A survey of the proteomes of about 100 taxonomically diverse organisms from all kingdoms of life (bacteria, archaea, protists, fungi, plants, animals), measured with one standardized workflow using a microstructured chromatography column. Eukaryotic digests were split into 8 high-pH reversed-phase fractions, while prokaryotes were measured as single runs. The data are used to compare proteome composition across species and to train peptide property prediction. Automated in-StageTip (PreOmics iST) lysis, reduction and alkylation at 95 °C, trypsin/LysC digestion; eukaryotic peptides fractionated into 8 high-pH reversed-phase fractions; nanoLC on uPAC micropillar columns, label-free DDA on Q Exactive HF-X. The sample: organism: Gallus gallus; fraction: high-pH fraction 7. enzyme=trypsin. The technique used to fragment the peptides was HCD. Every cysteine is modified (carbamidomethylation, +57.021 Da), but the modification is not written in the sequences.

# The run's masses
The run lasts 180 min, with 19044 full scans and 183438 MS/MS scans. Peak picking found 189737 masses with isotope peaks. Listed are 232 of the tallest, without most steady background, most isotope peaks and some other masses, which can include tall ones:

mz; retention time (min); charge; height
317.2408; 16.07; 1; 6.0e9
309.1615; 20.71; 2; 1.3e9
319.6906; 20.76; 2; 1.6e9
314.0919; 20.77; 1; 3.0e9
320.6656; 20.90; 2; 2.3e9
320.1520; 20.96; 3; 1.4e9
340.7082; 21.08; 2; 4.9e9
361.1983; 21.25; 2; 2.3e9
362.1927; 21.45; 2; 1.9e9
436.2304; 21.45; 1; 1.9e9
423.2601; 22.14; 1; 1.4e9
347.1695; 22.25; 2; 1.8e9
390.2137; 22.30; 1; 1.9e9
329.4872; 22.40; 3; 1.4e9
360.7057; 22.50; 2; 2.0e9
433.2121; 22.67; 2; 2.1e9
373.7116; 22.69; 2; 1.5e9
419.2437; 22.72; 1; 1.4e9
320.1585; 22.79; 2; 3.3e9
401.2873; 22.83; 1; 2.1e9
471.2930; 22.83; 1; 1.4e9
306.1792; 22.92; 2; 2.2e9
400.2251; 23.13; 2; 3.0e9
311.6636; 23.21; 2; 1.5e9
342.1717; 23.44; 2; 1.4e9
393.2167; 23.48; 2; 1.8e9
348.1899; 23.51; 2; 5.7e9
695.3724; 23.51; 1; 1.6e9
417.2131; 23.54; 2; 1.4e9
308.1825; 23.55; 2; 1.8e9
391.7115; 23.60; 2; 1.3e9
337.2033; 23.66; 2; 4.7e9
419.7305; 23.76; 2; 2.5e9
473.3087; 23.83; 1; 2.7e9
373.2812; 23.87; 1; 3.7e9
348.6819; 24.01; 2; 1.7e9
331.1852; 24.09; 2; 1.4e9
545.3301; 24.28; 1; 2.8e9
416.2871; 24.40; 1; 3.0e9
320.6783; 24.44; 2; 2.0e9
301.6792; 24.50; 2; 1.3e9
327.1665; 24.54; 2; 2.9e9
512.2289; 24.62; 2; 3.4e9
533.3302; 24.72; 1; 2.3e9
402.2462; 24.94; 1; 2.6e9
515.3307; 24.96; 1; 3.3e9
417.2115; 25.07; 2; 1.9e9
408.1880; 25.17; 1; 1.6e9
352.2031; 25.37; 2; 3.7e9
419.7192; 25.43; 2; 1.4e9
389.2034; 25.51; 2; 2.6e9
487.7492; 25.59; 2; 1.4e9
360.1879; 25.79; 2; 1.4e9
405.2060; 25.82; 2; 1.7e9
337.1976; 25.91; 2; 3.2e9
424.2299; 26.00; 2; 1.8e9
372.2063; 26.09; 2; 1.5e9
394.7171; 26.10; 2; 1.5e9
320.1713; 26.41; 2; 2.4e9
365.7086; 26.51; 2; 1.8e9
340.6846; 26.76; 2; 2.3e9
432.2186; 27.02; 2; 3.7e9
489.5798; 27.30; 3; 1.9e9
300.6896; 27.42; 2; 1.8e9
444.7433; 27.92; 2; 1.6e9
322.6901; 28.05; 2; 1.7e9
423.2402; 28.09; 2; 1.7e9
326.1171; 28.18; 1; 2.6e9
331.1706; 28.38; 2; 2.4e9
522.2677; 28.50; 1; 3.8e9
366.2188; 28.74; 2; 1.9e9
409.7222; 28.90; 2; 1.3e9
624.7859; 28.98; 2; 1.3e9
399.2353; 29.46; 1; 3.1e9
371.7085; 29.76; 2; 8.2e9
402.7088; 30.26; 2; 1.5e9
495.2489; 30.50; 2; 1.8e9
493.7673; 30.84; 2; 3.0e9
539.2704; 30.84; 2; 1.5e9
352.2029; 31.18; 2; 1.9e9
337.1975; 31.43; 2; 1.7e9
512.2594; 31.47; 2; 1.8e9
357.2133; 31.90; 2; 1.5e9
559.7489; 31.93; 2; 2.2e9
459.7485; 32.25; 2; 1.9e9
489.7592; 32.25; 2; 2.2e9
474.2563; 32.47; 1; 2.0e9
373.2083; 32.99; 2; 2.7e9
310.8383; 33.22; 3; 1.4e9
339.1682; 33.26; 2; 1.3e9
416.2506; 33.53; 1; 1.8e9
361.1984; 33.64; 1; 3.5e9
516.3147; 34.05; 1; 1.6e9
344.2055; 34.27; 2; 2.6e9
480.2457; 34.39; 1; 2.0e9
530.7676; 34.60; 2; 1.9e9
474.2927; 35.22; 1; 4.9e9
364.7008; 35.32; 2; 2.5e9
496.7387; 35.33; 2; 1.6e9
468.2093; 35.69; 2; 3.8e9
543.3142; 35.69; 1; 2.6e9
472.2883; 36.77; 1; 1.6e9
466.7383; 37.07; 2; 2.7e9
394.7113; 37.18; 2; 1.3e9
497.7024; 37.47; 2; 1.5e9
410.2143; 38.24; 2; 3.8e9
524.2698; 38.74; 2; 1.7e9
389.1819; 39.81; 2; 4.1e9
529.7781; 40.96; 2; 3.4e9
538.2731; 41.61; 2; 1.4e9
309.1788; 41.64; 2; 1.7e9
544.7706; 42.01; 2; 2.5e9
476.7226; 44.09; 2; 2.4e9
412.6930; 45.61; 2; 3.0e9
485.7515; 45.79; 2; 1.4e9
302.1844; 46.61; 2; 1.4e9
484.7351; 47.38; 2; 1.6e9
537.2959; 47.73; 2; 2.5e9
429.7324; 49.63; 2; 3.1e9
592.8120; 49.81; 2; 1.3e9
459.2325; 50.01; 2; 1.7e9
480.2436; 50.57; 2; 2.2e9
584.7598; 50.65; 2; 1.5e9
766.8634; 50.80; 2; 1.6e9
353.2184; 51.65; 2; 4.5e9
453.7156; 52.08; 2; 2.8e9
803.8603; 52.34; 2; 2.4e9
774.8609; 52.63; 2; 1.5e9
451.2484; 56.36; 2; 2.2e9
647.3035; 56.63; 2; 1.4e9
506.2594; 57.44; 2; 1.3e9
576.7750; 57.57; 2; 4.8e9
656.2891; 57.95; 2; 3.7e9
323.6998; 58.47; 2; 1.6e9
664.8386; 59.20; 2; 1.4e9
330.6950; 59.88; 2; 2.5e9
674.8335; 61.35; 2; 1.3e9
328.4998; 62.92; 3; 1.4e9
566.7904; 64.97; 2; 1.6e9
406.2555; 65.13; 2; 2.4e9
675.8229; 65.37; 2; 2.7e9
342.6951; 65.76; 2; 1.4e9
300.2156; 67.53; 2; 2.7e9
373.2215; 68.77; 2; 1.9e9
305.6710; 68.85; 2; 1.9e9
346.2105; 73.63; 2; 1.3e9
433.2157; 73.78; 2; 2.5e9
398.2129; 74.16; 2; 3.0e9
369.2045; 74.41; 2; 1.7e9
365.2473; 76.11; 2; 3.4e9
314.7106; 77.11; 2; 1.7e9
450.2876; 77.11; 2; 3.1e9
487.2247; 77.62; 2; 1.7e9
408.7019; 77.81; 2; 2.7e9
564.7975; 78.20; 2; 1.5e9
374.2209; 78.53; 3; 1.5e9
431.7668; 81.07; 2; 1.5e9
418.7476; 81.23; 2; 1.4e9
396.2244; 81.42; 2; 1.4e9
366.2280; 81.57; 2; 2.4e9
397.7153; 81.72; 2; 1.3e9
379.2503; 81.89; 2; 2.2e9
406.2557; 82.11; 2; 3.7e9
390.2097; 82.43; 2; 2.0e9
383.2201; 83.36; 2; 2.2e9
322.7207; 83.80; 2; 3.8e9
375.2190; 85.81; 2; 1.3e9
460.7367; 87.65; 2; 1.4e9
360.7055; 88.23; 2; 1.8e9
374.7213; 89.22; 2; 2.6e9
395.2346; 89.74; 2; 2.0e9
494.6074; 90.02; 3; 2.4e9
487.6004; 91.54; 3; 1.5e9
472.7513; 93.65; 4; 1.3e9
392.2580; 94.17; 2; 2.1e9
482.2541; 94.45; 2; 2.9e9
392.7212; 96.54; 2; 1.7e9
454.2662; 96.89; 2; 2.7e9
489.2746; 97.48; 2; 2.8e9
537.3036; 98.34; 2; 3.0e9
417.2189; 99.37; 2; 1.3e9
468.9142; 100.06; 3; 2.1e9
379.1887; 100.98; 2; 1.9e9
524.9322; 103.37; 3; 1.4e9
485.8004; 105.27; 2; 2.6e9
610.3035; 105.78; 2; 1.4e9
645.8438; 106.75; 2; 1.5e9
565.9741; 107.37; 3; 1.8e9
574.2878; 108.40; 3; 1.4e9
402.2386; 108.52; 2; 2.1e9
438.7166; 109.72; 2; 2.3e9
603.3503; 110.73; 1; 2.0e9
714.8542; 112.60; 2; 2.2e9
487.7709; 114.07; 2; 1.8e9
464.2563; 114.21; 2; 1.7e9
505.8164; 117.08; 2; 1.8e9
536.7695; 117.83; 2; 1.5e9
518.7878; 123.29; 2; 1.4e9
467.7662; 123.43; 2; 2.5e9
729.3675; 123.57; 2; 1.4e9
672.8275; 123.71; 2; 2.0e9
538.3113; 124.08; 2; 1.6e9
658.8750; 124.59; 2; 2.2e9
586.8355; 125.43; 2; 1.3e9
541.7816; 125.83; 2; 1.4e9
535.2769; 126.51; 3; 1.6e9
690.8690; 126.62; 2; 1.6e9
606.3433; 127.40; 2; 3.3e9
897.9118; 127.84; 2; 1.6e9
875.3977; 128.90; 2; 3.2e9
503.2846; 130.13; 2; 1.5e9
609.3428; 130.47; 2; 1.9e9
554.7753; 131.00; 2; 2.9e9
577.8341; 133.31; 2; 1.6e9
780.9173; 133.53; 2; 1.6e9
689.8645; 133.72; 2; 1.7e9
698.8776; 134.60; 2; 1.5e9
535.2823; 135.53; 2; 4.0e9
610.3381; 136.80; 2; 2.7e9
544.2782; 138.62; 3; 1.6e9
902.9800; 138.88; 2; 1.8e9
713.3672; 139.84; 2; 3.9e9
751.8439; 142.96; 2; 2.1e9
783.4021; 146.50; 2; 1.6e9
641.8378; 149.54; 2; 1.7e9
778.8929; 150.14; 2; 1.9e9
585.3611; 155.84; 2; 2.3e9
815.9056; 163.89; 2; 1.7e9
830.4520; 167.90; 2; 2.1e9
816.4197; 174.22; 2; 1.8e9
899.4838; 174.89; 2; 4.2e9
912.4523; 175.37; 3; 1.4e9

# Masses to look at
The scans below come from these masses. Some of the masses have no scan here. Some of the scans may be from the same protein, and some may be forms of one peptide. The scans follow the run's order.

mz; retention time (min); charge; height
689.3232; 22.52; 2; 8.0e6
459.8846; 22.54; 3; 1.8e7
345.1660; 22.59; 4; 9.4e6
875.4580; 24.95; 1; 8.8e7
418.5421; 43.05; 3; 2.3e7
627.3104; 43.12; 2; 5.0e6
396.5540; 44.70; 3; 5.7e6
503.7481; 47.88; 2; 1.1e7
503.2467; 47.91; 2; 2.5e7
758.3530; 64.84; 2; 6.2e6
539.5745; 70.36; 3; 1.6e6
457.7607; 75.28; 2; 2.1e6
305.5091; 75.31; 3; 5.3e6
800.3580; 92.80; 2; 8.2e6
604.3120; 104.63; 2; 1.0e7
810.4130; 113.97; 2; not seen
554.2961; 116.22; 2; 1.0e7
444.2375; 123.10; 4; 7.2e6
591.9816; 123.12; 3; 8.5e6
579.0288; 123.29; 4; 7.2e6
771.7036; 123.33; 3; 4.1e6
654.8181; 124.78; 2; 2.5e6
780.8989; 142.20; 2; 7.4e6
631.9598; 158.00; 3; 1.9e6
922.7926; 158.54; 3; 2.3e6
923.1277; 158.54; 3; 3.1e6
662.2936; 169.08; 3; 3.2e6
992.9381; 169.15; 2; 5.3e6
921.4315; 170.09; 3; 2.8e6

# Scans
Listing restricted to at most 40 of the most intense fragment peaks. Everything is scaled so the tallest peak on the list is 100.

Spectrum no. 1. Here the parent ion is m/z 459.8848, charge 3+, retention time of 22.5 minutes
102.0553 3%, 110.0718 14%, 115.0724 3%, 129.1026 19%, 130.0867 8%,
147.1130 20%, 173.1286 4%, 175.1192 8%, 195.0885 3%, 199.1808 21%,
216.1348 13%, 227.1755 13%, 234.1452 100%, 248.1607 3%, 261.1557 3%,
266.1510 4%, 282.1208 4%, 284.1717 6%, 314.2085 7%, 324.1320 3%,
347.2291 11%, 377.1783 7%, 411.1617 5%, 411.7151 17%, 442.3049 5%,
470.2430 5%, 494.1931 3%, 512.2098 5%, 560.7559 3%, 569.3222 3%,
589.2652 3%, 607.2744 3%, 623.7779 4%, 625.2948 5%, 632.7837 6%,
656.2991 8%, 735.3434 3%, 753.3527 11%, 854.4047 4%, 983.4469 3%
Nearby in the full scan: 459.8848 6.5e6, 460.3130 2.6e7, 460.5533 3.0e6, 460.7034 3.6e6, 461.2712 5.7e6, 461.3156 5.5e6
Peptide call: LSGHETPGEGEHK, probability 0.99
From: 5'-3' exoribonuclease 1 (XRN1, A0A8V0YLM3)
Peak labels:
  147.1130 y1
  284.1717 y2
  470.2430 y4
  656.2991 y6
  753.3527 y7
  377.1783 y7 2+
  854.4047 y8
  983.4469 y9
  560.7559 y10 2+
  589.2652 y11 2+
  632.7837 y12 2+
  625.2948 b6
  129.1026 y1-H2O
  130.0867 y1-NH3
  735.3434 y7-H2O
  623.7779 y12-H2O 2+
  173.1286 a2
  282.1208 internal-SGH
  324.1320 internal-GHE
  411.1617 internal-SGHE
  102.0553 imm. E
  110.0718 imm. H

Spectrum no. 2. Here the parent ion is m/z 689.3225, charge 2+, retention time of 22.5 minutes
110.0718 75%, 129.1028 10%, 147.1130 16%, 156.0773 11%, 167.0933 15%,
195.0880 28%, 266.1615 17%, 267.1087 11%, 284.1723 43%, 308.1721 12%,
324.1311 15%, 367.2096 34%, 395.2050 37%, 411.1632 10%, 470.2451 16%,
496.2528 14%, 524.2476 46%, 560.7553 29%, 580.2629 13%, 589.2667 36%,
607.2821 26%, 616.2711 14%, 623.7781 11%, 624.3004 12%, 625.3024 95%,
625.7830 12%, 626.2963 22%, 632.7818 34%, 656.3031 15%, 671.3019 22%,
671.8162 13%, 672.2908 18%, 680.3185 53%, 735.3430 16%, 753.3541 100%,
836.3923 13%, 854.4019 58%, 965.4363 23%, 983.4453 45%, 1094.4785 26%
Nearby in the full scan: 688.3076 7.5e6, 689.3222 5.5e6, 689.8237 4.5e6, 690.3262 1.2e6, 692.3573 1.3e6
The same neutral mass as scan 1, at another charge and at about the same time. The peaks in common include scan 1's y2, y6, y7, y8, y9, y10 2+, y11 2+ and y12 2+.
Peptide call: LSGHETPGEGEHK, probability 0.99
From: 5'-3' exoribonuclease 1 (XRN1, A0A8V0YLM3)
Peak labels:
  147.1130 y1
  284.1723 y2
  656.3031 y6
  753.3541 y7
  854.4019 y8
  983.4453 y9
  560.7553 y10 2+
  589.2667 y11 2+
  632.7818 y12 2+
  395.2050 b4
  524.2476 b5
  965.4363 b10
  1094.4785 b11
  616.2711 b12 2+
  129.1028 y1-H2O
  266.1615 y2-H2O
  735.3430 y7-H2O
  836.3923 y8-H2O
  580.2629 y11-H2O 2+
  623.7781 y12-H2O 2+
  607.2821 b6-H2O
  367.2096 a4
  496.2528 a5
  680.3185 precursor-H2O 2+
  167.0933 internal-GH-CO
  195.0880 internal-GH
  267.1087 internal-HE
  324.1311 internal-GHE
  411.1632 internal-SGHE
  110.0718 imm. H

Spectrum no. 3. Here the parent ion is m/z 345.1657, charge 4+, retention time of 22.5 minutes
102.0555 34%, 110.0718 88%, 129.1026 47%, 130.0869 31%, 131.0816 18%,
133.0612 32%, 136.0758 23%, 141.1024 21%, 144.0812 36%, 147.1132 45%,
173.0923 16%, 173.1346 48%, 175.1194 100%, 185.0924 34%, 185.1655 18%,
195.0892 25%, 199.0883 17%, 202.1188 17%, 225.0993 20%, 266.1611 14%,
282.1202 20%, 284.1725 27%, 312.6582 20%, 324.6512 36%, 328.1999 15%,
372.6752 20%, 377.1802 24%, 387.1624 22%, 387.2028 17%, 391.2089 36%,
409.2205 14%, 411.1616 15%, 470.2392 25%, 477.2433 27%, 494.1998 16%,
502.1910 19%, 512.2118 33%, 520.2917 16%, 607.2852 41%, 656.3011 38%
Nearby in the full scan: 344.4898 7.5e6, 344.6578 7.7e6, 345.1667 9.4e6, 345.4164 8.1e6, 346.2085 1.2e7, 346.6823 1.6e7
Same neutral mass as scan 1, at another charge and at about the same time. The peaks in common include that scan's y1, y2, y4, y6 and y7 2+.
Peptide call: LSGHETPGEGEHK, probability 0.90
From: 5'-3' exoribonuclease 1 (XRN1, A0A8V0YLM3)
Peak labels:
  147.1132 y1
  284.1725 y2
  470.2392 y4
  656.3011 y6
  377.1802 y7 2+
  129.1026 y1-H2O
  130.0869 y1-NH3
  266.1611 y2-H2O
  607.2852 b6-H2O
  282.1202 internal-SGH
  411.1616 internal-SGHE
  102.0555 imm. E
  110.0718 imm. H

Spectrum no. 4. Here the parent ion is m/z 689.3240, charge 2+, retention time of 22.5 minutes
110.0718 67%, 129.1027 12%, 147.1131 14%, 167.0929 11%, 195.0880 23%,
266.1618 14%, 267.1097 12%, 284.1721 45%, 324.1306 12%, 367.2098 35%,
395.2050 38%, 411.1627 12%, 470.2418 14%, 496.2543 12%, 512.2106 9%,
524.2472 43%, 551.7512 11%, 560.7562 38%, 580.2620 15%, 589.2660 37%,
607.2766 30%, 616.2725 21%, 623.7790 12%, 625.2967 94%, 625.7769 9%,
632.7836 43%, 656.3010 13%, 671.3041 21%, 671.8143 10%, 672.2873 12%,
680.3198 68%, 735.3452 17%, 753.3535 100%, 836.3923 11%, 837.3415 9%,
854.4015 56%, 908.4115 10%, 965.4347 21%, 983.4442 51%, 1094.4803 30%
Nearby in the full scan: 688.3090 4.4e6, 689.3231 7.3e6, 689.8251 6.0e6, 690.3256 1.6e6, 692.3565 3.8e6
Same neutral mass as scan 3, at another charge and at about the same time. Shared peaks include that scan's y1, y2, y4 and y6.
Peptide call: LSGHETPGEGEHK, probability 0.99
From: 5'-3' exoribonuclease 1 (XRN1, A0A8V0YLM3)
Peak labels:
  147.1131 y1
  284.1721 y2
  470.2418 y4
  656.3010 y6
  753.3535 y7
  854.4015 y8
  983.4442 y9
  560.7562 y10 2+
  589.2660 y11 2+
  632.7836 y12 2+
  395.2050 b4
  524.2472 b5
  625.2967 b6
  908.4115 b9
  965.4347 b10
  1094.4803 b11
  616.2725 b12 2+
  129.1027 y1-H2O
  266.1618 y2-H2O
  735.3452 y7-H2O
  836.3923 y8-H2O
  551.7512 y10-H2O 2+
  580.2620 y11-H2O 2+
  623.7790 y12-H2O 2+
  367.2098 a4
  496.2543 a5
  680.3198 precursor-H2O 2+
  167.0929 internal-GH-CO
  195.0880 internal-GH
  267.1097 internal-HE
  324.1306 internal-GHE
  411.1627 internal-SGHE
  110.0718 imm. H

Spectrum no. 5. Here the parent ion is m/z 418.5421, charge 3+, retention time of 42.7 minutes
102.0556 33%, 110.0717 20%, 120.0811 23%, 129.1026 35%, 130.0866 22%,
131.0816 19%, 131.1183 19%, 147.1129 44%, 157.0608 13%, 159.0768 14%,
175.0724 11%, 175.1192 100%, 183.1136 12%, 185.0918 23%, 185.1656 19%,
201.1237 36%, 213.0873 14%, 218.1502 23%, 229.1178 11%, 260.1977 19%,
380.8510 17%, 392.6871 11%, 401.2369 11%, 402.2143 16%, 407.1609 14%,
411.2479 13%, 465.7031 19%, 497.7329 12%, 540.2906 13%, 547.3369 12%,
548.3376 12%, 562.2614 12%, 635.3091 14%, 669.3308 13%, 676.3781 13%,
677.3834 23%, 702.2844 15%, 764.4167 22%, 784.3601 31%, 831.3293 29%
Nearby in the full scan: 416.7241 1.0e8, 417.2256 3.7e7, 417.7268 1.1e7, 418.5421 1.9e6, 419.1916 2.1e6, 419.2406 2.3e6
Peptide call: LQEVDEEHVR, probability 0.99
From: Maestro heat like repeat family member 1 (LOC101749352, A0A8V0YAY2)
Peak labels:
  175.1192 y1
  411.2479 y3
  540.2906 y4
  669.3308 y5
  784.3601 y6
  392.6871 y6 2+
  380.8510 y9 3+
  497.7329 y8-H2O 2+
  562.2614 y9-NH3 2+
  102.0556 imm. E
  110.0717 imm. H

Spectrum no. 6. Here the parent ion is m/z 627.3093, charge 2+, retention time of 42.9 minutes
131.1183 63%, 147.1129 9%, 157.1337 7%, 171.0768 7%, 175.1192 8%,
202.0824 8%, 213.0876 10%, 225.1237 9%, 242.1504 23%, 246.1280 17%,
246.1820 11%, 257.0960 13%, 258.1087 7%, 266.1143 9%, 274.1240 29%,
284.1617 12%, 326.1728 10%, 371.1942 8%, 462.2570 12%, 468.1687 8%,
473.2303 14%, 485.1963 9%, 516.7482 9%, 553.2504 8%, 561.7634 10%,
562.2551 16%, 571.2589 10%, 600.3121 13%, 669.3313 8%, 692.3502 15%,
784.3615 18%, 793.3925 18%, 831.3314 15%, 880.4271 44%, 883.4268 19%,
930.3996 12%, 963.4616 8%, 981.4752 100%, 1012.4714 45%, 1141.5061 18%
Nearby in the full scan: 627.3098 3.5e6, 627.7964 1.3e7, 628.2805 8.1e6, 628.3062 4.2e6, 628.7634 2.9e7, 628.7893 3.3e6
The same neutral mass as scan 5, in a different charge state and at about the same time. Recurring here: that scan's y1, y5 and y6.
Peptide call: LQEVDEEHVR, probability 0.99
From: Maestro heat like repeat family member 1 (LOC101749352, A0A8V0YAY2)
Peak labels:
  175.1192 y1
  669.3313 y5
  784.3615 y6
  883.4268 y7
  1012.4714 y8
  242.1504 b2
  371.1942 b3
  561.7634 y9-H2O 2+
  562.2551 y9-NH3 2+
  225.1237 b2-NH3
Likely also present: LCTSTTESEVK (2+), giving y1 147.1129, y2 246.1820, b2 274.1240, y4 462.2570, y6 692.3502, y7 793.3925, y8 880.4271, y9 981.4752, y10 1141.5061

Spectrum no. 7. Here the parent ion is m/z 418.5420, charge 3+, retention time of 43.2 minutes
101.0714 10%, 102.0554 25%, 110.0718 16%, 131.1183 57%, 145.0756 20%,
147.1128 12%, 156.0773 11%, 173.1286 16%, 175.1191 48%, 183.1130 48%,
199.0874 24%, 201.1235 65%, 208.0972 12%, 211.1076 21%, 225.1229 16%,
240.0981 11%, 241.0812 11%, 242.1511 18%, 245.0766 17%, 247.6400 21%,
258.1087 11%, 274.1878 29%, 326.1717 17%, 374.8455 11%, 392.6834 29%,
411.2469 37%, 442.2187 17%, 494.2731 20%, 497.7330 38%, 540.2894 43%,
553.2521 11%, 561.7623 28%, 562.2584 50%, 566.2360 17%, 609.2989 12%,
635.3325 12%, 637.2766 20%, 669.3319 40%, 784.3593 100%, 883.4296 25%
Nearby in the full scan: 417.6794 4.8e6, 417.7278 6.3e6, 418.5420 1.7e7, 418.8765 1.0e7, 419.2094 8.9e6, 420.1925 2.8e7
The same neutral mass as scan 6, at another charge and at about the same time. Recurring here: scan 6's b2, y1, y5, y6 and y7.
Peptide call: LQEVDEEHVR, probability 0.99
From: Maestro heat like repeat family member 1 (LOC101749352, A0A8V0YAY2)
Peak labels:
  175.1191 y1
  274.1878 y2
  411.2469 y3
  540.2894 y4
  669.3319 y5
  784.3593 y6
  392.6834 y6 2+
  883.4296 y7
  442.2187 y7 2+
  242.1511 b2
  497.7330 y8-H2O 2+
  561.7623 y9-H2O 2+
  562.2584 y9-NH3 2+
  225.1229 b2-NH3
  240.0981 internal-QE-H2O
  245.0766 internal-DE
  258.1087 internal-QE
  101.0714 imm. Q
  102.0554 imm. E
  110.0718 imm. H

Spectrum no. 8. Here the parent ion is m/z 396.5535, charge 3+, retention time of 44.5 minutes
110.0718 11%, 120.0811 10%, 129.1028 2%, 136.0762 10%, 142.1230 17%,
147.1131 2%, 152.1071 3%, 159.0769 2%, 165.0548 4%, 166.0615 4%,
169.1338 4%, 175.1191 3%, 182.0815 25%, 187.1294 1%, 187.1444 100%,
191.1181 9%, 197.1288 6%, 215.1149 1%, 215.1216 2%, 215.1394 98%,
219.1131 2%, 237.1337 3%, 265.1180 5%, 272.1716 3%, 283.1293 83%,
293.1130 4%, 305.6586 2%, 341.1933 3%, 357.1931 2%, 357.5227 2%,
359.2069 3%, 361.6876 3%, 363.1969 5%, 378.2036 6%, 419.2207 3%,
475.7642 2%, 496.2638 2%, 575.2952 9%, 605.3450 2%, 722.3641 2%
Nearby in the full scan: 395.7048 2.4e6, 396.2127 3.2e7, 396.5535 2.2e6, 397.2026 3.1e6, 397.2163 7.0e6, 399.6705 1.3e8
Peptide call: VHLGGLNHSPR at M+1, probability 0.90
From: 5'-3' exoribonuclease 1 (XRN1, A0A8V0YLM3)
Peak labels:
  175.1191 y1
  272.1716 y2
  359.2069 y3
  496.2638 y4
  305.6586 y5 2+
  419.2207 y8 2+
  475.7642 y9 2+
  363.1969 y10 3+
  237.1337 b2
  341.1933 y3-H2O
  110.0718 imm. H

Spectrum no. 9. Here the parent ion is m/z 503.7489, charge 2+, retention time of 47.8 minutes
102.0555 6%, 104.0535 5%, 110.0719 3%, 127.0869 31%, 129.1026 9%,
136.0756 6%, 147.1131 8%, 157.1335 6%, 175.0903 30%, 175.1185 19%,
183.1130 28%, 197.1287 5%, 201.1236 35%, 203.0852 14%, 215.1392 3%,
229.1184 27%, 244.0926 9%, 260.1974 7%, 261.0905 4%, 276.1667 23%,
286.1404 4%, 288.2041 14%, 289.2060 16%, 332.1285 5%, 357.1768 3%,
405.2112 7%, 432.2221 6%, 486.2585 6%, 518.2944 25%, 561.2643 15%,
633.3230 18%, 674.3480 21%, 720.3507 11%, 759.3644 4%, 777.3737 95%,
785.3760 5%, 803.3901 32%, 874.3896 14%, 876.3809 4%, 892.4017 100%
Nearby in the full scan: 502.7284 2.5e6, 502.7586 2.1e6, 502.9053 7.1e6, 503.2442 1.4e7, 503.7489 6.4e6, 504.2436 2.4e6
Peptide call: IDGSDLETR at M+1, probability 0.99
From: 5'-3' exoribonuclease 1 (XRN1, A0A8V0YLM3)
Peak labels:
  175.1185 y1
  276.1667 y2
  405.2112 y3
  518.2944 y4
  633.3230 y5
  720.3507 y6
  777.3737 y7
  892.4017 y8
  229.1184 b2
  286.1404 b3
  759.3644 y7-H2O
  874.3896 y8-H2O
  201.1236 a2
  102.0555 imm. E

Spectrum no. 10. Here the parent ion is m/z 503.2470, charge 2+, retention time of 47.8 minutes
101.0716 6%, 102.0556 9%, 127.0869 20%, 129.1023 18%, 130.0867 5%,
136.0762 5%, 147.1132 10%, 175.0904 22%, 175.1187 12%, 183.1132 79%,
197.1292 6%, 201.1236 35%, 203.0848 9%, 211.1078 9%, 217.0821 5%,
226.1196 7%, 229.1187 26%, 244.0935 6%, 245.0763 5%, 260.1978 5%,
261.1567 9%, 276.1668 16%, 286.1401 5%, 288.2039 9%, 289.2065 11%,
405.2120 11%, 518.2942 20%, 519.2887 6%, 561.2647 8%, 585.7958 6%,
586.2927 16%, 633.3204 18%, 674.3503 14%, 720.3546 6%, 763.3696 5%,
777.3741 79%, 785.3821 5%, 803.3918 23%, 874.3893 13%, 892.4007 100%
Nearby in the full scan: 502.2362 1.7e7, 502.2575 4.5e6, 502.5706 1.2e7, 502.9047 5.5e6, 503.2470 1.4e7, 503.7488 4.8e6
Peptide call: IDGSDLETR, probability 0.99
From: 5'-3' exoribonuclease 1 (XRN1, A0A8V0YLM3)
Peak labels:
  175.1187 y1
  276.1668 y2
  405.2120 y3
  518.2942 y4
  633.3204 y5
  720.3546 y6
  777.3741 y7
  892.4007 y8
  229.1187 b2
  286.1401 b3
  874.3893 y8-H2O
  211.1078 b2-H2O
  201.1236 a2
  102.0556 imm. E

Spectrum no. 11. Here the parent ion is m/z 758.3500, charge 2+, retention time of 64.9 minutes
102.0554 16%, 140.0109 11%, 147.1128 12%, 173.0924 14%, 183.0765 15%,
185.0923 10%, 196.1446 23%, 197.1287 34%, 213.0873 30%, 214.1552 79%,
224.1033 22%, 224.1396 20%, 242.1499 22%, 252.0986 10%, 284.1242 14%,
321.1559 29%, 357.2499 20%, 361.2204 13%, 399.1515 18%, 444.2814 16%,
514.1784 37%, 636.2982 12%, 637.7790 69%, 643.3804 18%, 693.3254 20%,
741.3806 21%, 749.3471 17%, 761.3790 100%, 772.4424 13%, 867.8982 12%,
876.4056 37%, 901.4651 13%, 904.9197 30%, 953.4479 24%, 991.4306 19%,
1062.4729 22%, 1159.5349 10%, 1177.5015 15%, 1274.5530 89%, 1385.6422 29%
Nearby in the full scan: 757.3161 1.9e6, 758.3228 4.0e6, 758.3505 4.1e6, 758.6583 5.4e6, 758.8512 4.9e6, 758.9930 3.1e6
Peptide call: QLPDADDPTSDSVR, probability 0.99
From: Maestro heat like repeat family member 1 (LOC101749352, A0A8V0YAY2)
Peak labels:
  361.2204 y3
  761.3790 y7
  876.4056 y8
  991.4306 y9
  1062.4729 y10
  1177.5015 y11
  1274.5530 y12
  637.7790 y12 2+
  242.1499 b2
  224.1396 b2-H2O
  214.1552 a2
  749.3471 precursor-H2O 2+
  185.0923 internal-PD-CO
  213.0873 internal-PD
  284.1242 internal-PDA
  399.1515 internal-PDAD
  514.1784 internal-PDADD

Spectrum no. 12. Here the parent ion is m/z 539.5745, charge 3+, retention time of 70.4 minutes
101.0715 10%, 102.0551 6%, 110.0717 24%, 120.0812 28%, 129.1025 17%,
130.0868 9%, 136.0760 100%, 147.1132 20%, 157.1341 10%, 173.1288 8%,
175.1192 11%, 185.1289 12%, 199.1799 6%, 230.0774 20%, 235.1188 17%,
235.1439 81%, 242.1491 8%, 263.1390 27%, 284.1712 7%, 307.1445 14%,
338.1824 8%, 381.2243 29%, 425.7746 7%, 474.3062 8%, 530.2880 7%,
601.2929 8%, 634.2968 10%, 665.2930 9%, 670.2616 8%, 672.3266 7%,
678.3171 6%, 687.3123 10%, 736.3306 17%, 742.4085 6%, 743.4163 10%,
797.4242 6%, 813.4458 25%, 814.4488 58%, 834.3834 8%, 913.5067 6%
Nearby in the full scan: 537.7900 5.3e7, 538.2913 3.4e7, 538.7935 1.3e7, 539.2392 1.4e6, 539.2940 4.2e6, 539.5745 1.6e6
Peptide call: SLHYGEFM[+15.9949]NNVCK at M+2, probability 0.95
From: Maestro heat like repeat family member 1 (LOC101749352, A0A8V0YAY2)
Peak labels:
  147.1132 y1
  307.1445 y2
  634.2968 y5
  338.1824 b3
  687.3123 b6
  834.3834 b7
  129.1025 y1-H2O
  130.0868 y1-NH3
  173.1288 a2
  102.0551 imm. E
  110.0717 imm. H
  120.0812 imm. F
  136.0760 imm. Y

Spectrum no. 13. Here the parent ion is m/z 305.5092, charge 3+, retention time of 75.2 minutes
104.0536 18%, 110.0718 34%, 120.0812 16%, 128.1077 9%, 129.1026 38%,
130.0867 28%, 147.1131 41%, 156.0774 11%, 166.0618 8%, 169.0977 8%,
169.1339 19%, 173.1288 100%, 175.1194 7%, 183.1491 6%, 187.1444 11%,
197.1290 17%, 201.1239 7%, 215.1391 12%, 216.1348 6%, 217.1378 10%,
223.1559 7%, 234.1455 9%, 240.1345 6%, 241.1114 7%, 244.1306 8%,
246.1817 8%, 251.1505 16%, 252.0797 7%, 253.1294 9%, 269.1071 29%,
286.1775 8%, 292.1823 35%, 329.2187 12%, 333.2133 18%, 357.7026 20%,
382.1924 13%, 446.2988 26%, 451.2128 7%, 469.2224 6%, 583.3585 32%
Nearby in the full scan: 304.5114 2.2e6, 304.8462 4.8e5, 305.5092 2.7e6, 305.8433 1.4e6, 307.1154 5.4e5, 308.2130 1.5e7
Peptide call: SLMHLSVK, probability 0.99
From: Maestro heat like repeat family member 1 (LOC101749352, A0A8V0YAY2)
Peak labels:
  147.1131 y1
  246.1817 y2
  333.2133 y3
  446.2988 y4
  583.3585 y5
  292.1823 y5 2+
  357.7026 y6 2+
  201.1239 b2
  469.2224 b4
  129.1026 y1-H2O
  130.0867 y1-NH3
  215.1391 y4-NH3 2+
  451.2128 b4-H2O
  173.1288 a2
  223.1559 internal-HL-CO
  241.1114 internal-MH-CO
  251.1505 internal-HL
  269.1071 internal-MH
  382.1924 internal-LMH
  104.0536 imm. M
  110.0718 imm. H

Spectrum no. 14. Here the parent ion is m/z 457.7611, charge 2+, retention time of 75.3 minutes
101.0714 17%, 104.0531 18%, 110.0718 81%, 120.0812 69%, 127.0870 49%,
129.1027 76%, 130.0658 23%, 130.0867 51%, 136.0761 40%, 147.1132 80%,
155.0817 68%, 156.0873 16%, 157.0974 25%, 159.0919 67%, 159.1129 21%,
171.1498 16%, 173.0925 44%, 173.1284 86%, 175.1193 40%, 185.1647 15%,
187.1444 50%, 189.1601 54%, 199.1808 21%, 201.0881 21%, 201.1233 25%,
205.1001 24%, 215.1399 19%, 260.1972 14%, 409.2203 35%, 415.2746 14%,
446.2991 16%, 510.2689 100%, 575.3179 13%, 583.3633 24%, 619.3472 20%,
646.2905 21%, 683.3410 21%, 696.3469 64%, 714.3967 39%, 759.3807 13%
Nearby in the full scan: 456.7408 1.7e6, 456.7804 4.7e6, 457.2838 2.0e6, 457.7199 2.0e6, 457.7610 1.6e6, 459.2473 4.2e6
The same neutral mass as scan 13, in a different charge state and at about the same time. The peaks in common include that scan's b2, y1, y4 and y5.
Peptide call: SLMHLSVK, probability 0.99
From: Maestro heat like repeat family member 1 (LOC101749352, A0A8V0YAY2)
Peak labels:
  147.1132 y1
  446.2991 y4
  583.3633 y5
  714.3967 y6
  201.1233 b2
  129.1027 y1-H2O
  130.0867 y1-NH3
  215.1399 y4-NH3 2+
  173.1284 a2
  104.0531 imm. M
  110.0718 imm. H

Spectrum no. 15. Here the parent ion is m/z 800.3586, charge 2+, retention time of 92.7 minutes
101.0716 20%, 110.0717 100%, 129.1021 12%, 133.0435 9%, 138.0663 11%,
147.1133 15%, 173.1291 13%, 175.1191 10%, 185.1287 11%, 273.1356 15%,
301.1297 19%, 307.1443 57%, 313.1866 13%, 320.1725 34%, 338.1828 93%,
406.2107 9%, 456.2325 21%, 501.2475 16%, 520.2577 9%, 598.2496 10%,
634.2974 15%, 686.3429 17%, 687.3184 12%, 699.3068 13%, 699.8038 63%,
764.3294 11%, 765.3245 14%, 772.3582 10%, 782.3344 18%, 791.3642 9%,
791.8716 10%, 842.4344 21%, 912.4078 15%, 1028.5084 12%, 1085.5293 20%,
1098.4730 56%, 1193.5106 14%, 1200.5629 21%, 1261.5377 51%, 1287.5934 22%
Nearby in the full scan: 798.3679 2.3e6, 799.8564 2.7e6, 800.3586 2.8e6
Peptide call: SLHYGEFMNNVCK at M+1, probability 0.99
From: Maestro heat like repeat family member 1 (LOC101749352, A0A8V0YAY2)
Peak labels:
  147.1133 y1
  307.1443 y2
  406.2107 y3
  520.2577 y4
  634.2974 y5
  912.4078 y7
  1098.4730 y9
  1261.5377 y10
  699.8038 y11 2+
  338.1828 b3
  501.2475 b4
  687.3184 b6
  1193.5106 b10
  129.1021 y1-H2O
  320.1725 b3-H2O
  173.1291 a2
  273.1356 internal-HY-CO
  301.1297 internal-HY
  110.0717 imm. H
  133.0435 imm. C(cam)

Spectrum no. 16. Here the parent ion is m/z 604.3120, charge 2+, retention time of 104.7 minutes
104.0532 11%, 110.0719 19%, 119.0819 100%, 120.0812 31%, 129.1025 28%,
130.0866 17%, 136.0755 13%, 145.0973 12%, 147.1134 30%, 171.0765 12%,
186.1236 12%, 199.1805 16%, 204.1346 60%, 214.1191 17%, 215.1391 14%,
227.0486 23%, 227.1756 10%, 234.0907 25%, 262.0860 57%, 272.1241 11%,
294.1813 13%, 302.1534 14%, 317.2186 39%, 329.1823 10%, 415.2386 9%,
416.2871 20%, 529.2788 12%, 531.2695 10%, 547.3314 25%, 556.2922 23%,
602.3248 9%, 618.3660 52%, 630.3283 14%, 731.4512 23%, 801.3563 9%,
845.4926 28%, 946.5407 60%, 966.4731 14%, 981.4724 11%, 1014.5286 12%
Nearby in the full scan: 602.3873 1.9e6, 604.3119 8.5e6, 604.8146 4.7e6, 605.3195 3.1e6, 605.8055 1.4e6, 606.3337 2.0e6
Peptide call: TCTNIAMVIGK, probability 0.99
From: Maestro heat like repeat family member 1 (LOC101749352, A0A8V0YAY2)
Peak labels:
  147.1134 y1
  204.1346 y2
  317.2186 y3
  416.2871 y4
  547.3314 y5
  618.3660 y6
  731.4512 y7
  845.4926 y8
  946.5407 y9
  262.0860 b2
  129.1025 y1-H2O
  130.0866 y1-NH3
  186.1236 y2-H2O
  234.0907 a2
  302.1534 internal-AMV
  329.1823 internal-TNI
  415.2386 internal-IAMV
  104.0532 imm. M

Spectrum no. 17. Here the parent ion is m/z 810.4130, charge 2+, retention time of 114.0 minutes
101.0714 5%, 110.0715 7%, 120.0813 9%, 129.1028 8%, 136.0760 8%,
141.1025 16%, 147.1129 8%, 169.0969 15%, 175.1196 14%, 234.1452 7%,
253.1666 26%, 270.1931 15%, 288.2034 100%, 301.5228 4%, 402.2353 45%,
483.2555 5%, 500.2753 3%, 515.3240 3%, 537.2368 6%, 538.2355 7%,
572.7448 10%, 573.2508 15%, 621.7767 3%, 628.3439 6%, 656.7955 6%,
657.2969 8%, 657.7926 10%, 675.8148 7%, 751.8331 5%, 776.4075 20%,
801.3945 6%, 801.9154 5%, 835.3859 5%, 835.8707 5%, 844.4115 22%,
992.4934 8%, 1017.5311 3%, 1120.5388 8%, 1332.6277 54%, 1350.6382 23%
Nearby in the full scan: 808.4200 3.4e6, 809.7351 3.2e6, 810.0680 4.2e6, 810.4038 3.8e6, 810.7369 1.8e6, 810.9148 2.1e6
Peptide call: IRPFFDSEQPDLR, probability 0.99
From: Maestro heat like repeat family member 1 (LOC101749352, A0A8V0YAY2)
Peak labels:
  175.1196 y1
  288.2034 y2
  500.2753 y4
  628.3439 y5
  844.4115 y7
  1350.6382 y11
  675.8148 y11 2+
  270.1931 b2
  776.4075 b6
  992.4934 b8
  1120.5388 b9
  1332.6277 b11
  483.2555 y4-NH3
  253.1666 b2-NH3
  801.3945 precursor-H2O 2+
  101.0714 imm. Q
  120.0813 imm. F

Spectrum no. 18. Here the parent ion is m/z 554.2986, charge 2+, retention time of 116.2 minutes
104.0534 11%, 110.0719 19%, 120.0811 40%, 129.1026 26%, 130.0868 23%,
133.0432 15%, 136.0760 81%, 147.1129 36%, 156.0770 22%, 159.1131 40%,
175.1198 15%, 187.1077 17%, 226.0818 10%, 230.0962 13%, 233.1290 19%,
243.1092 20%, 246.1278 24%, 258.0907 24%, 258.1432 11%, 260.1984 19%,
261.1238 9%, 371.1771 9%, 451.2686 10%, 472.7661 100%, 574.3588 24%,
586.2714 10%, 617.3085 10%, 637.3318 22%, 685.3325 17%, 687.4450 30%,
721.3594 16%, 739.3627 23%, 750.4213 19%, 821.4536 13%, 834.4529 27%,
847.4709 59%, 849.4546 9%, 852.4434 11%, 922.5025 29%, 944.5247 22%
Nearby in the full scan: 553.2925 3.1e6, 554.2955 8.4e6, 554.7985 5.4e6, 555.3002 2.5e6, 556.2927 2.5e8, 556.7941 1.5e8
Peptide call: YPCLSQVLK, probability 0.99
From: 5'-3' exoribonuclease 1 (XRN1, A0A8V0YLM3)
Peak labels:
  147.1129 y1
  260.1984 y2
  574.3588 y5
  687.4450 y6
  847.4709 y7
  944.5247 y8
  472.7661 y8 2+
  261.1238 b2
  129.1026 y1-H2O
  130.0868 y1-NH3
  233.1290 a2
  230.0962 internal-PC-CO
  258.0907 internal-PC
  371.1771 internal-PCL
  685.3325 internal-PCLSQV
  133.0432 imm. C(cam)
  136.0760 imm. Y
Likely also present: SVTAIADYIR (2+), giving y1 175.1198, b2 187.1077, y3 451.2686, y5 637.3318, y7 821.4536, y8 922.5025

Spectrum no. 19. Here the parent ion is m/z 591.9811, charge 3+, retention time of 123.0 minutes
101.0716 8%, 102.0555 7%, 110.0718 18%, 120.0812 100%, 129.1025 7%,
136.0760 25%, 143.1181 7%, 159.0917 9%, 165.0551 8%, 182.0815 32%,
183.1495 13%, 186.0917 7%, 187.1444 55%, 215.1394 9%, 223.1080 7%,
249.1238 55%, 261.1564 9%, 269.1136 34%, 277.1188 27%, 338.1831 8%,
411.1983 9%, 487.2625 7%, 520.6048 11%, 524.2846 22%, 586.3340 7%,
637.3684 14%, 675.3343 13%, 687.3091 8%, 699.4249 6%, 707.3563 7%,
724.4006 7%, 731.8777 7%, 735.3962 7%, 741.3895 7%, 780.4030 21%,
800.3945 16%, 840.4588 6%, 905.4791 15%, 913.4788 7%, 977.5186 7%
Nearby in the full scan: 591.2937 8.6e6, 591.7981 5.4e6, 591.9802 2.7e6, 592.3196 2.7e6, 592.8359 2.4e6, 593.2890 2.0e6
Peptide call: TIPLDAWHVEITHNK, probability 0.99
From: 5'-3' exoribonuclease 1 (XRN1, A0A8V0YLM3)
Peak labels:
  261.1564 y2
  741.3895 y6
  840.4588 y7
  977.5186 y8
  675.3343 y11 2+
  731.8777 y12 2+
  780.4030 y13 2+
  520.6048 y13 3+
  215.1394 b2
  129.1025 y1-H2O
  187.1444 a2
  102.0555 imm. E
  110.0718 imm. H
  159.0917 imm. W

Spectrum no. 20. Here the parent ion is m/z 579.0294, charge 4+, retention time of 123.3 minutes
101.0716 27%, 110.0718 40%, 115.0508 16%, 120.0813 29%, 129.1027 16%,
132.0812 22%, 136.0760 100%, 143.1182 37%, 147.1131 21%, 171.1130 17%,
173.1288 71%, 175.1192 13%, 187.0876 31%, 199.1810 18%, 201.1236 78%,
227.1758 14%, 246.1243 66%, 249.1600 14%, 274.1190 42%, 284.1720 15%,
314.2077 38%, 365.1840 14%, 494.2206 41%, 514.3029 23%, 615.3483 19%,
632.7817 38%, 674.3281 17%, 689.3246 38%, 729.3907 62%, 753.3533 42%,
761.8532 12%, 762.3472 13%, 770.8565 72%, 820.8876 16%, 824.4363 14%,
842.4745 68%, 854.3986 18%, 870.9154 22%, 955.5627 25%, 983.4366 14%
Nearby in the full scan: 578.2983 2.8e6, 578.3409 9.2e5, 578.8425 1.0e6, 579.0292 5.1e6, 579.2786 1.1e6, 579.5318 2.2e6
Peptide call: SWQGITVYLSGHETPGEGEHK at M+1, probability 0.99
From: 5'-3' exoribonuclease 1 (XRN1, A0A8V0YLM3)
Peak labels:
  147.1131 y1
  284.1720 y2
  753.3533 y7
  854.3986 y8
  983.4366 y9
  632.7817 y12 2+
  689.3246 y13 2+
  770.8565 y14 2+
  870.9154 y16 2+
  274.1190 b2
  129.1027 y1-H2O
  761.8532 y14-H2O 2+
  762.3472 y14-NH3 2+
  246.1243 a2
  143.1182 internal-GI-CO
  171.1130 internal-GI
  173.1288 internal-TV-CO
  201.1236 internal-TV
  314.2077 internal-ITV
  101.0716 imm. Q
  110.0718 imm. H
  136.0760 imm. Y

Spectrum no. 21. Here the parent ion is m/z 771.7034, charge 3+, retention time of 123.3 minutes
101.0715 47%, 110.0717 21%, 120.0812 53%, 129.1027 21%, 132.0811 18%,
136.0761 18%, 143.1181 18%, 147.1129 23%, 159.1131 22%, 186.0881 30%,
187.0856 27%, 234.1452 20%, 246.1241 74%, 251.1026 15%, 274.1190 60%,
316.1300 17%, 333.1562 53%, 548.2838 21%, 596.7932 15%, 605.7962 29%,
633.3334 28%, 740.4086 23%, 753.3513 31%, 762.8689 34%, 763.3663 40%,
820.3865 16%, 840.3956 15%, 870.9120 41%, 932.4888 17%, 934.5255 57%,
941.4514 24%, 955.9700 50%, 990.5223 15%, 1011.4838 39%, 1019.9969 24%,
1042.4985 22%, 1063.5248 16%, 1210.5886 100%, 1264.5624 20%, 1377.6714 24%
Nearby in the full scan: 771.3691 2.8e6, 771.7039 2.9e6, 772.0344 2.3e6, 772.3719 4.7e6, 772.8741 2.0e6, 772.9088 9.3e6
Peptide call: SWQGITVYLSGHETPGEGEHK at M+1, probability 0.90
From: 5'-3' exoribonuclease 1 (XRN1, A0A8V0YLM3)
Peak labels:
  147.1129 y1
  753.3513 y7
  1264.5624 y12
  820.3865 y15 2+
  870.9120 y16 2+
  955.9700 y18 2+
  1019.9969 y19 2+
  274.1190 b2
  129.1027 y1-H2O
  1011.4838 y19-NH3 2+
  941.4514 b18-H2O 2+
  246.1241 a2
  101.0715 imm. Q
  110.0717 imm. H
  136.0761 imm. Y

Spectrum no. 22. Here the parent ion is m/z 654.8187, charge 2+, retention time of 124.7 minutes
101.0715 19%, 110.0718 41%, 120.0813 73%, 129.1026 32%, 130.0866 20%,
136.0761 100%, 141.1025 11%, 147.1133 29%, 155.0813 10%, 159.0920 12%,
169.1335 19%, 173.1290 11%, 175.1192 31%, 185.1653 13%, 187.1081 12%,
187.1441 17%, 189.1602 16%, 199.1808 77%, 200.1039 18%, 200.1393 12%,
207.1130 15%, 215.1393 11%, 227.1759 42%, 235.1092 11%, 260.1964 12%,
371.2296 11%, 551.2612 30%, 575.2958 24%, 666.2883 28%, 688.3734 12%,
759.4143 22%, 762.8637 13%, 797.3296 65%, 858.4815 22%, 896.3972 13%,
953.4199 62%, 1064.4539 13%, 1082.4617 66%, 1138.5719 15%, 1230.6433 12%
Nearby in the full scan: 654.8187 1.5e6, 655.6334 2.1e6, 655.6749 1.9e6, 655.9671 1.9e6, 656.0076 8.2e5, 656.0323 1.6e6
Peptide call: LLEGVMDSMTGR, probability 0.99
From: Maestro heat like repeat family member 1 (LOC101749352, A0A8V0YAY2)
Peak labels:
  175.1192 y1
  551.2612 y5
  666.2883 y6
  797.3296 y7
  896.3972 y8
  953.4199 y9
  1082.4617 y10
  227.1759 b2
  1064.4539 y10-H2O
  199.1808 a2

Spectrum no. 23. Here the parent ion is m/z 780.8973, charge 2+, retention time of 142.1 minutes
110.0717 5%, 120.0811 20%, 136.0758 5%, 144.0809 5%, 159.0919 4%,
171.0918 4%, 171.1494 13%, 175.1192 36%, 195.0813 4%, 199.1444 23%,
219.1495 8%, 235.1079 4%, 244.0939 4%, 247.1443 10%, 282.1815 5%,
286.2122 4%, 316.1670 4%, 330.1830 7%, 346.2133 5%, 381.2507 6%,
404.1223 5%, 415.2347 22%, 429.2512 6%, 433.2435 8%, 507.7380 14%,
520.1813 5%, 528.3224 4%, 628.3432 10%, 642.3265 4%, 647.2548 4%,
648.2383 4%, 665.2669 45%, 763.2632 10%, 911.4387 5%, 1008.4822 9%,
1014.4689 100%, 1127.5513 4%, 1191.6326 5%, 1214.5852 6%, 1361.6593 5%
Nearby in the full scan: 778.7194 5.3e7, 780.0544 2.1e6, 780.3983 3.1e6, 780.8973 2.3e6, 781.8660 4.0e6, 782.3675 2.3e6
Peptide call: VVFSIPCEPQLDR at M+1, probability 0.99
From: 5'-3' exoribonuclease 1 (XRN1, A0A8V0YLM3)
Peak labels:
  175.1192 y1
  628.3432 y5
  1014.4689 y8
  507.7380 y8 2+
  1127.5513 y9
  1214.5852 y10
  1361.6593 y11
  199.1444 b2
  346.2133 b3
  433.2435 b4
  415.2347 b4-H2O
  528.3224 b5-H2O
  171.1494 a2
  219.1495 internal-VF-CO
  235.1079 internal-FS
  247.1443 internal-VF
  120.0811 imm. F

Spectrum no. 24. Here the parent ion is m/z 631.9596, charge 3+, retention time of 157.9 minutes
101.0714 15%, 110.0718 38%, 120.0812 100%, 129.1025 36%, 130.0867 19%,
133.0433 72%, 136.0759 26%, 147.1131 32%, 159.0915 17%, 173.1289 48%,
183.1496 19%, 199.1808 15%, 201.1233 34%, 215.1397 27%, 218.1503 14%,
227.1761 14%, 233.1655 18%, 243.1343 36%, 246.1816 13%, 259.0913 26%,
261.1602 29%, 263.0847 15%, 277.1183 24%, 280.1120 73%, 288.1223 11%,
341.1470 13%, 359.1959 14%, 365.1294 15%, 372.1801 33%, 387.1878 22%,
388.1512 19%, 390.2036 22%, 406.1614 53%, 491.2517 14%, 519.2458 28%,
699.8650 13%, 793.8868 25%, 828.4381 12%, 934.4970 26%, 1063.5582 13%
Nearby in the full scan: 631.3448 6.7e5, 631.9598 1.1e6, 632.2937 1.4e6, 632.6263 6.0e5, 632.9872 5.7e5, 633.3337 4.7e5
Peptide call: CFGMCAINHLEETLAK, probability 0.90
From: Maestro heat like repeat family member 1 (LOC101749352, A0A8V0YAY2)
Peak labels:
  147.1131 y1
  218.1503 y2
  699.8650 y12 2+
  793.8868 y14 2+
  365.1294 b3
  129.1025 y1-H2O
  130.0867 y1-NH3
  201.1233 y2-NH3
  133.0433 a1
  280.1120 a2
  372.1801 internal-LEE
  110.0718 imm. H
  120.0812 imm. F

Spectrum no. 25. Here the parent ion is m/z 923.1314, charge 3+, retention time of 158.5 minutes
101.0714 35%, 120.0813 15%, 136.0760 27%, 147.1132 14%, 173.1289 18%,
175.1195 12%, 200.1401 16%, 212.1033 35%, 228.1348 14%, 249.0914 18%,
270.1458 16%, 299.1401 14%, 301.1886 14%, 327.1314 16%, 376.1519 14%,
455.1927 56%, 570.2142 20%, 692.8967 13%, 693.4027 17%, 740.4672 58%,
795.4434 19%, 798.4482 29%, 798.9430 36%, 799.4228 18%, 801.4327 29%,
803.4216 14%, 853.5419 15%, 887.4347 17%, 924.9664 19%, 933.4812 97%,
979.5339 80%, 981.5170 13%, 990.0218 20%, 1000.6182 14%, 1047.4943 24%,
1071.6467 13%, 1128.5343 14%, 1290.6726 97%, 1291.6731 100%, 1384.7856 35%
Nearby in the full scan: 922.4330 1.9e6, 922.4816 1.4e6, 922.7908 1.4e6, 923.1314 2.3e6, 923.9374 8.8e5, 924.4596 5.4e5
Peptide call: EEGGNTSLIPYDLNGNLPSPHALTTR at M+1, probability 0.60
From: Maestro heat like repeat family member 1 (LOC101749352, A0A8V0YAY2), if the peptide is right
Peak labels:
  175.1195 y1
  795.4434 y7
  979.5339 y9
  803.4216 y15 2+
  933.4812 y17 2+
  990.0218 y18 2+
  924.9664 y17-NH3 2+
  981.5170 y18-NH3 2+
  570.2142 b6-H2O
  376.1519 internal-PYD
  136.0760 imm. Y

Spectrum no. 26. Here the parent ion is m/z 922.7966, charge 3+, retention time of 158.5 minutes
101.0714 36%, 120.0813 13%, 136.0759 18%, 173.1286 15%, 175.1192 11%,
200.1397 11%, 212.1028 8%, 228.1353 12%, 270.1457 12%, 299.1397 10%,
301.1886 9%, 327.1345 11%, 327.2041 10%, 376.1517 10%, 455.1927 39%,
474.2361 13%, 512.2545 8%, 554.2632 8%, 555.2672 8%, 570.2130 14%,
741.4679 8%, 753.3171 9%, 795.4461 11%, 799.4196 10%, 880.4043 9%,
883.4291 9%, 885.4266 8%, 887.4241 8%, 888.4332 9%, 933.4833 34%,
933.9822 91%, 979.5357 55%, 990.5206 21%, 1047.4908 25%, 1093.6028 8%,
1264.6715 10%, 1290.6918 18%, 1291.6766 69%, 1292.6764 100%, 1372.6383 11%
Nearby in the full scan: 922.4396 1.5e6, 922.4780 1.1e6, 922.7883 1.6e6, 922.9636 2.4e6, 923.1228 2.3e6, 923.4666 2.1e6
Peptide call: EEGGNTSLIPYDLNGNLPSPHALTTR, probability 0.60
From: Maestro heat like repeat family member 1 (LOC101749352, A0A8V0YAY2), if the peptide is right
Peak labels:
  175.1192 y1
  795.4461 y7
  979.5357 y9
  933.4833 y17 2+
  570.2130 b6-H2O
  883.4291 b9-H2O
  1372.6383 b13-NH3
  376.1517 internal-PYD
  136.0759 imm. Y

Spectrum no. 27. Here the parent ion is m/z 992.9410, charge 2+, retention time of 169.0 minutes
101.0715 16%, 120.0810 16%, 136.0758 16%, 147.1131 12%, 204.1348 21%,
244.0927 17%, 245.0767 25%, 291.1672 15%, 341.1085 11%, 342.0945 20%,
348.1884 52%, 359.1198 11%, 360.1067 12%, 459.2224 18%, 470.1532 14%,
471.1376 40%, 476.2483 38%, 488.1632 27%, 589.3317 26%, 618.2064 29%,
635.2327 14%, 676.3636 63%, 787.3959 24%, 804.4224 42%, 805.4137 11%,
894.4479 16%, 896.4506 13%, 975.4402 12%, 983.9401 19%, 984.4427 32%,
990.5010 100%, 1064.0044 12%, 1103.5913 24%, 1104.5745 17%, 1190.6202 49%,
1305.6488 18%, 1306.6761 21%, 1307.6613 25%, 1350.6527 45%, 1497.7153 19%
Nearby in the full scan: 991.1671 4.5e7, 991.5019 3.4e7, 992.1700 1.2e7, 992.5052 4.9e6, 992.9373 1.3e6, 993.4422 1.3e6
Peptide call: QDDEFCSIWQSLQGSGK, probability 0.99
From: 5'-3' exoribonuclease 1 (XRN1, A0A8V0YLM3)
Peak labels:
  147.1131 y1
  204.1348 y2
  291.1672 y3
  348.1884 y4
  476.2483 y5
  589.3317 y6
  676.3636 y7
  804.4224 y8
  990.5010 y9
  1103.5913 y10
  1190.6202 y11
  1350.6527 y12
  1497.7153 y13
  244.0927 b2
  359.1198 b3
  488.1632 b4
  635.2327 b5
  459.2224 y5-NH3
  787.3959 y8-NH3
  341.1085 b3-H2O
  342.0945 b3-NH3
  470.1532 b4-H2O
  471.1376 b4-NH3
  618.2064 b5-NH3
  101.0715 a1
  983.9401 precursor-H2O 2+
  245.0767 internal-DE
  360.1067 internal-DDE
  120.0810 imm. F
  984.4427 precursor-H2O 2+ M+1

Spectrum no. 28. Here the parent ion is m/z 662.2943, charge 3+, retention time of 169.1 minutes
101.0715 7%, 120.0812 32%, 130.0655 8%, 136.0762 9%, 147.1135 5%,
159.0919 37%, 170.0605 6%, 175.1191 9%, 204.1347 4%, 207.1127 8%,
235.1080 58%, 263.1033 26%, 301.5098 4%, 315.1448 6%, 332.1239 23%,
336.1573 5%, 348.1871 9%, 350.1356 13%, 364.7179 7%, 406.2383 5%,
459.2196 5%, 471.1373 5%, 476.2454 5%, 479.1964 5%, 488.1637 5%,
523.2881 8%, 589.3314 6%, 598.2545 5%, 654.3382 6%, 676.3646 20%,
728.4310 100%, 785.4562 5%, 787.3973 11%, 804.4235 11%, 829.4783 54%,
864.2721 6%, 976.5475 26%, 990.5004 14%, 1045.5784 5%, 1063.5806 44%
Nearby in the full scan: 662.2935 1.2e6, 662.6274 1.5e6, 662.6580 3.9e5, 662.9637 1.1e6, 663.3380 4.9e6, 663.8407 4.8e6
The same neutral mass as scan 27, at another charge and at about the same time. Recurring here: scan 27's y1, y2, y4, y5, y6, y7, y8 and y9.
Peptide call: QDDEFCSIWQSLQGSGK, probability 0.99
From: 5'-3' exoribonuclease 1 (XRN1, A0A8V0YLM3)
Peak labels:
  147.1135 y1
  204.1347 y2
  348.1871 y4
  476.2454 y5
  589.3314 y6
  676.3646 y7
  804.4235 y8
  990.5004 y9
  488.1637 b4
  459.2196 y5-NH3
  787.3973 y8-NH3
  471.1373 b4-NH3
  101.0715 a1
  120.0812 imm. F
  159.0919 imm. W

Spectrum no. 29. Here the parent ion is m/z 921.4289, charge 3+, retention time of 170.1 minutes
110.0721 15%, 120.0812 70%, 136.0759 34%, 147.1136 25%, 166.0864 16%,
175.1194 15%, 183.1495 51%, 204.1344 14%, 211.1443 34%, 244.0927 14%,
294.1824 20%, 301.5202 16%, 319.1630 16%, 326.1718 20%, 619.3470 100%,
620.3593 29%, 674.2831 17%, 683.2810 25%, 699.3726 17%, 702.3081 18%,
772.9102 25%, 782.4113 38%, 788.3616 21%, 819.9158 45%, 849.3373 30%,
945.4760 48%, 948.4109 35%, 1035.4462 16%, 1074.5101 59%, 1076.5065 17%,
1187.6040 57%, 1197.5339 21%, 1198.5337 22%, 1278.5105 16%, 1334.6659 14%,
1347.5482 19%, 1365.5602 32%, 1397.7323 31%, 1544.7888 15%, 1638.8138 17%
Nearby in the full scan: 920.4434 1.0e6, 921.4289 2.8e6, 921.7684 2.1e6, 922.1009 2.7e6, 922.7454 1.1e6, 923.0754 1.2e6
Peptide call: CYQHLM[+15.9949]VSQDSPIIEYYPLDFK, probability 0.99
From: 5'-3' exoribonuclease 1 (XRN1, A0A8V0YLM3)
Peak labels:
  147.1136 y1
  294.1824 y2
  619.3470 y5
  782.4113 y6
  945.4760 y7
  1074.5101 y8
  1187.6040 y9
  1397.7323 y11
  699.3726 y11 2+
  702.3081 b5
  849.3373 b6
  948.4109 b7
  1035.4462 b8
  1365.5602 b11
  683.2810 b11 2+
  788.3616 b13 2+
  1347.5482 b11-H2O
  674.2831 b11-H2O 2+
  183.1495 internal-PI-CO
  211.1443 internal-PI
  244.0927 internal-QD
  326.1718 internal-PLD
  110.0721 imm. H
  120.0812 imm. F
  136.0759 imm. Y

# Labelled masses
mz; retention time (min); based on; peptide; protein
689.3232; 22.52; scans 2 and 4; LSGHETPGEGEHK; XRN1
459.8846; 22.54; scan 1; LSGHETPGEGEHK; XRN1
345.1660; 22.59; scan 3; LSGHETPGEGEHK; XRN1
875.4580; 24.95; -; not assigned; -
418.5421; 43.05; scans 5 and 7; LQEVDEEHVR; Maestro heat like repeat family member 1 (A0A8V0YAY2)
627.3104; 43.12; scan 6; LQEVDEEHVR; Maestro heat like repeat family member 1 (A0A8V0YAY2)
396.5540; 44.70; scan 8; VHLGGLNHSPR at M+1; XRN1
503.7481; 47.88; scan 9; IDGSDLETR at M+1; XRN1
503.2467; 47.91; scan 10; IDGSDLETR; XRN1
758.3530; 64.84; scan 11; QLPDADDPTSDSVR; Maestro heat like repeat family member 1 (A0A8V0YAY2)
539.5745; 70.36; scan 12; SLHYGEFM[+15.9949]NNVCK at M+2; Maestro heat like repeat family member 1 (A0A8V0YAY2)
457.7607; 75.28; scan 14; SLMHLSVK; Maestro heat like repeat family member 1 (A0A8V0YAY2)
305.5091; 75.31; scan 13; SLMHLSVK; Maestro heat like repeat family member 1 (A0A8V0YAY2)
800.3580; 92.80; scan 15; SLHYGEFMNNVCK at M+1; Maestro heat like repeat family member 1 (A0A8V0YAY2)
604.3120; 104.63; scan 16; TCTNIAMVIGK; Maestro heat like repeat family member 1 (A0A8V0YAY2)
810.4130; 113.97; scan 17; IRPFFDSEQPDLR; Maestro heat like repeat family member 1 (A0A8V0YAY2)
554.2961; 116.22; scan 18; YPCLSQVLK; XRN1
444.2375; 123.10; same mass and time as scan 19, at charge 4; TIPLDAWHVEITHNK; XRN1
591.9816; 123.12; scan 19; TIPLDAWHVEITHNK; XRN1
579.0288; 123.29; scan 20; SWQGITVYLSGHETPGEGEHK at M+1; XRN1
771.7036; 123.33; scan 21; SWQGITVYLSGHETPGEGEHK at M+1; XRN1
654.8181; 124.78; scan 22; LLEGVMDSMTGR; Maestro heat like repeat family member 1 (A0A8V0YAY2)
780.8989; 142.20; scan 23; VVFSIPCEPQLDR at M+1; XRN1
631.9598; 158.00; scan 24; CFGMCAINHLEETLAK; Maestro heat like repeat family member 1 (A0A8V0YAY2)
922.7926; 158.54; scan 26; EEGGNTSLIPYDLNGNLPSPHALTTR (uncertain); Maestro heat like repeat family member 1 (A0A8V0YAY2), if the peptide is right
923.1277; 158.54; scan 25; EEGGNTSLIPYDLNGNLPSPHALTTR at M+1 (uncertain); Maestro heat like repeat family member 1 (A0A8V0YAY2), if the peptide is right
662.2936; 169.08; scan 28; QDDEFCSIWQSLQGSGK; XRN1
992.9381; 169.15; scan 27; QDDEFCSIWQSLQGSGK; XRN1
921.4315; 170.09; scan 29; CYQHLM[+15.9949]VSQDSPIIEYYPLDFK; XRN1

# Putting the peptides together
- Scans 1, 2, 3, 4, 8, 9, 10, 18, 19, 20, 21, 23, 27, 28 and 29: 9 peptides of 5'-3' exoribonuclease 1 (XRN1, A0A8V0YLM3). These scans cover residues 14-22, 160-180, 528-549, 630-644, 886-898, 1212-1222, 1268-1284 and 1444-1452 of its 1770 residues.
- Scans 5, 6, 7, 11, 12, 13, 14, 15, 16, 17, 22 and 24: 8 peptides of Maestro heat like repeat family member 1 (LOC101749352, A0A8V0YAY2). These scans cover residues 612-625, 669-676, 852-867, 1194-1204, 1263-1272, 1522-1533, 1616-1628 and 1704-1716 of its 1802 residues. Scans 25 and 26 may belong here too.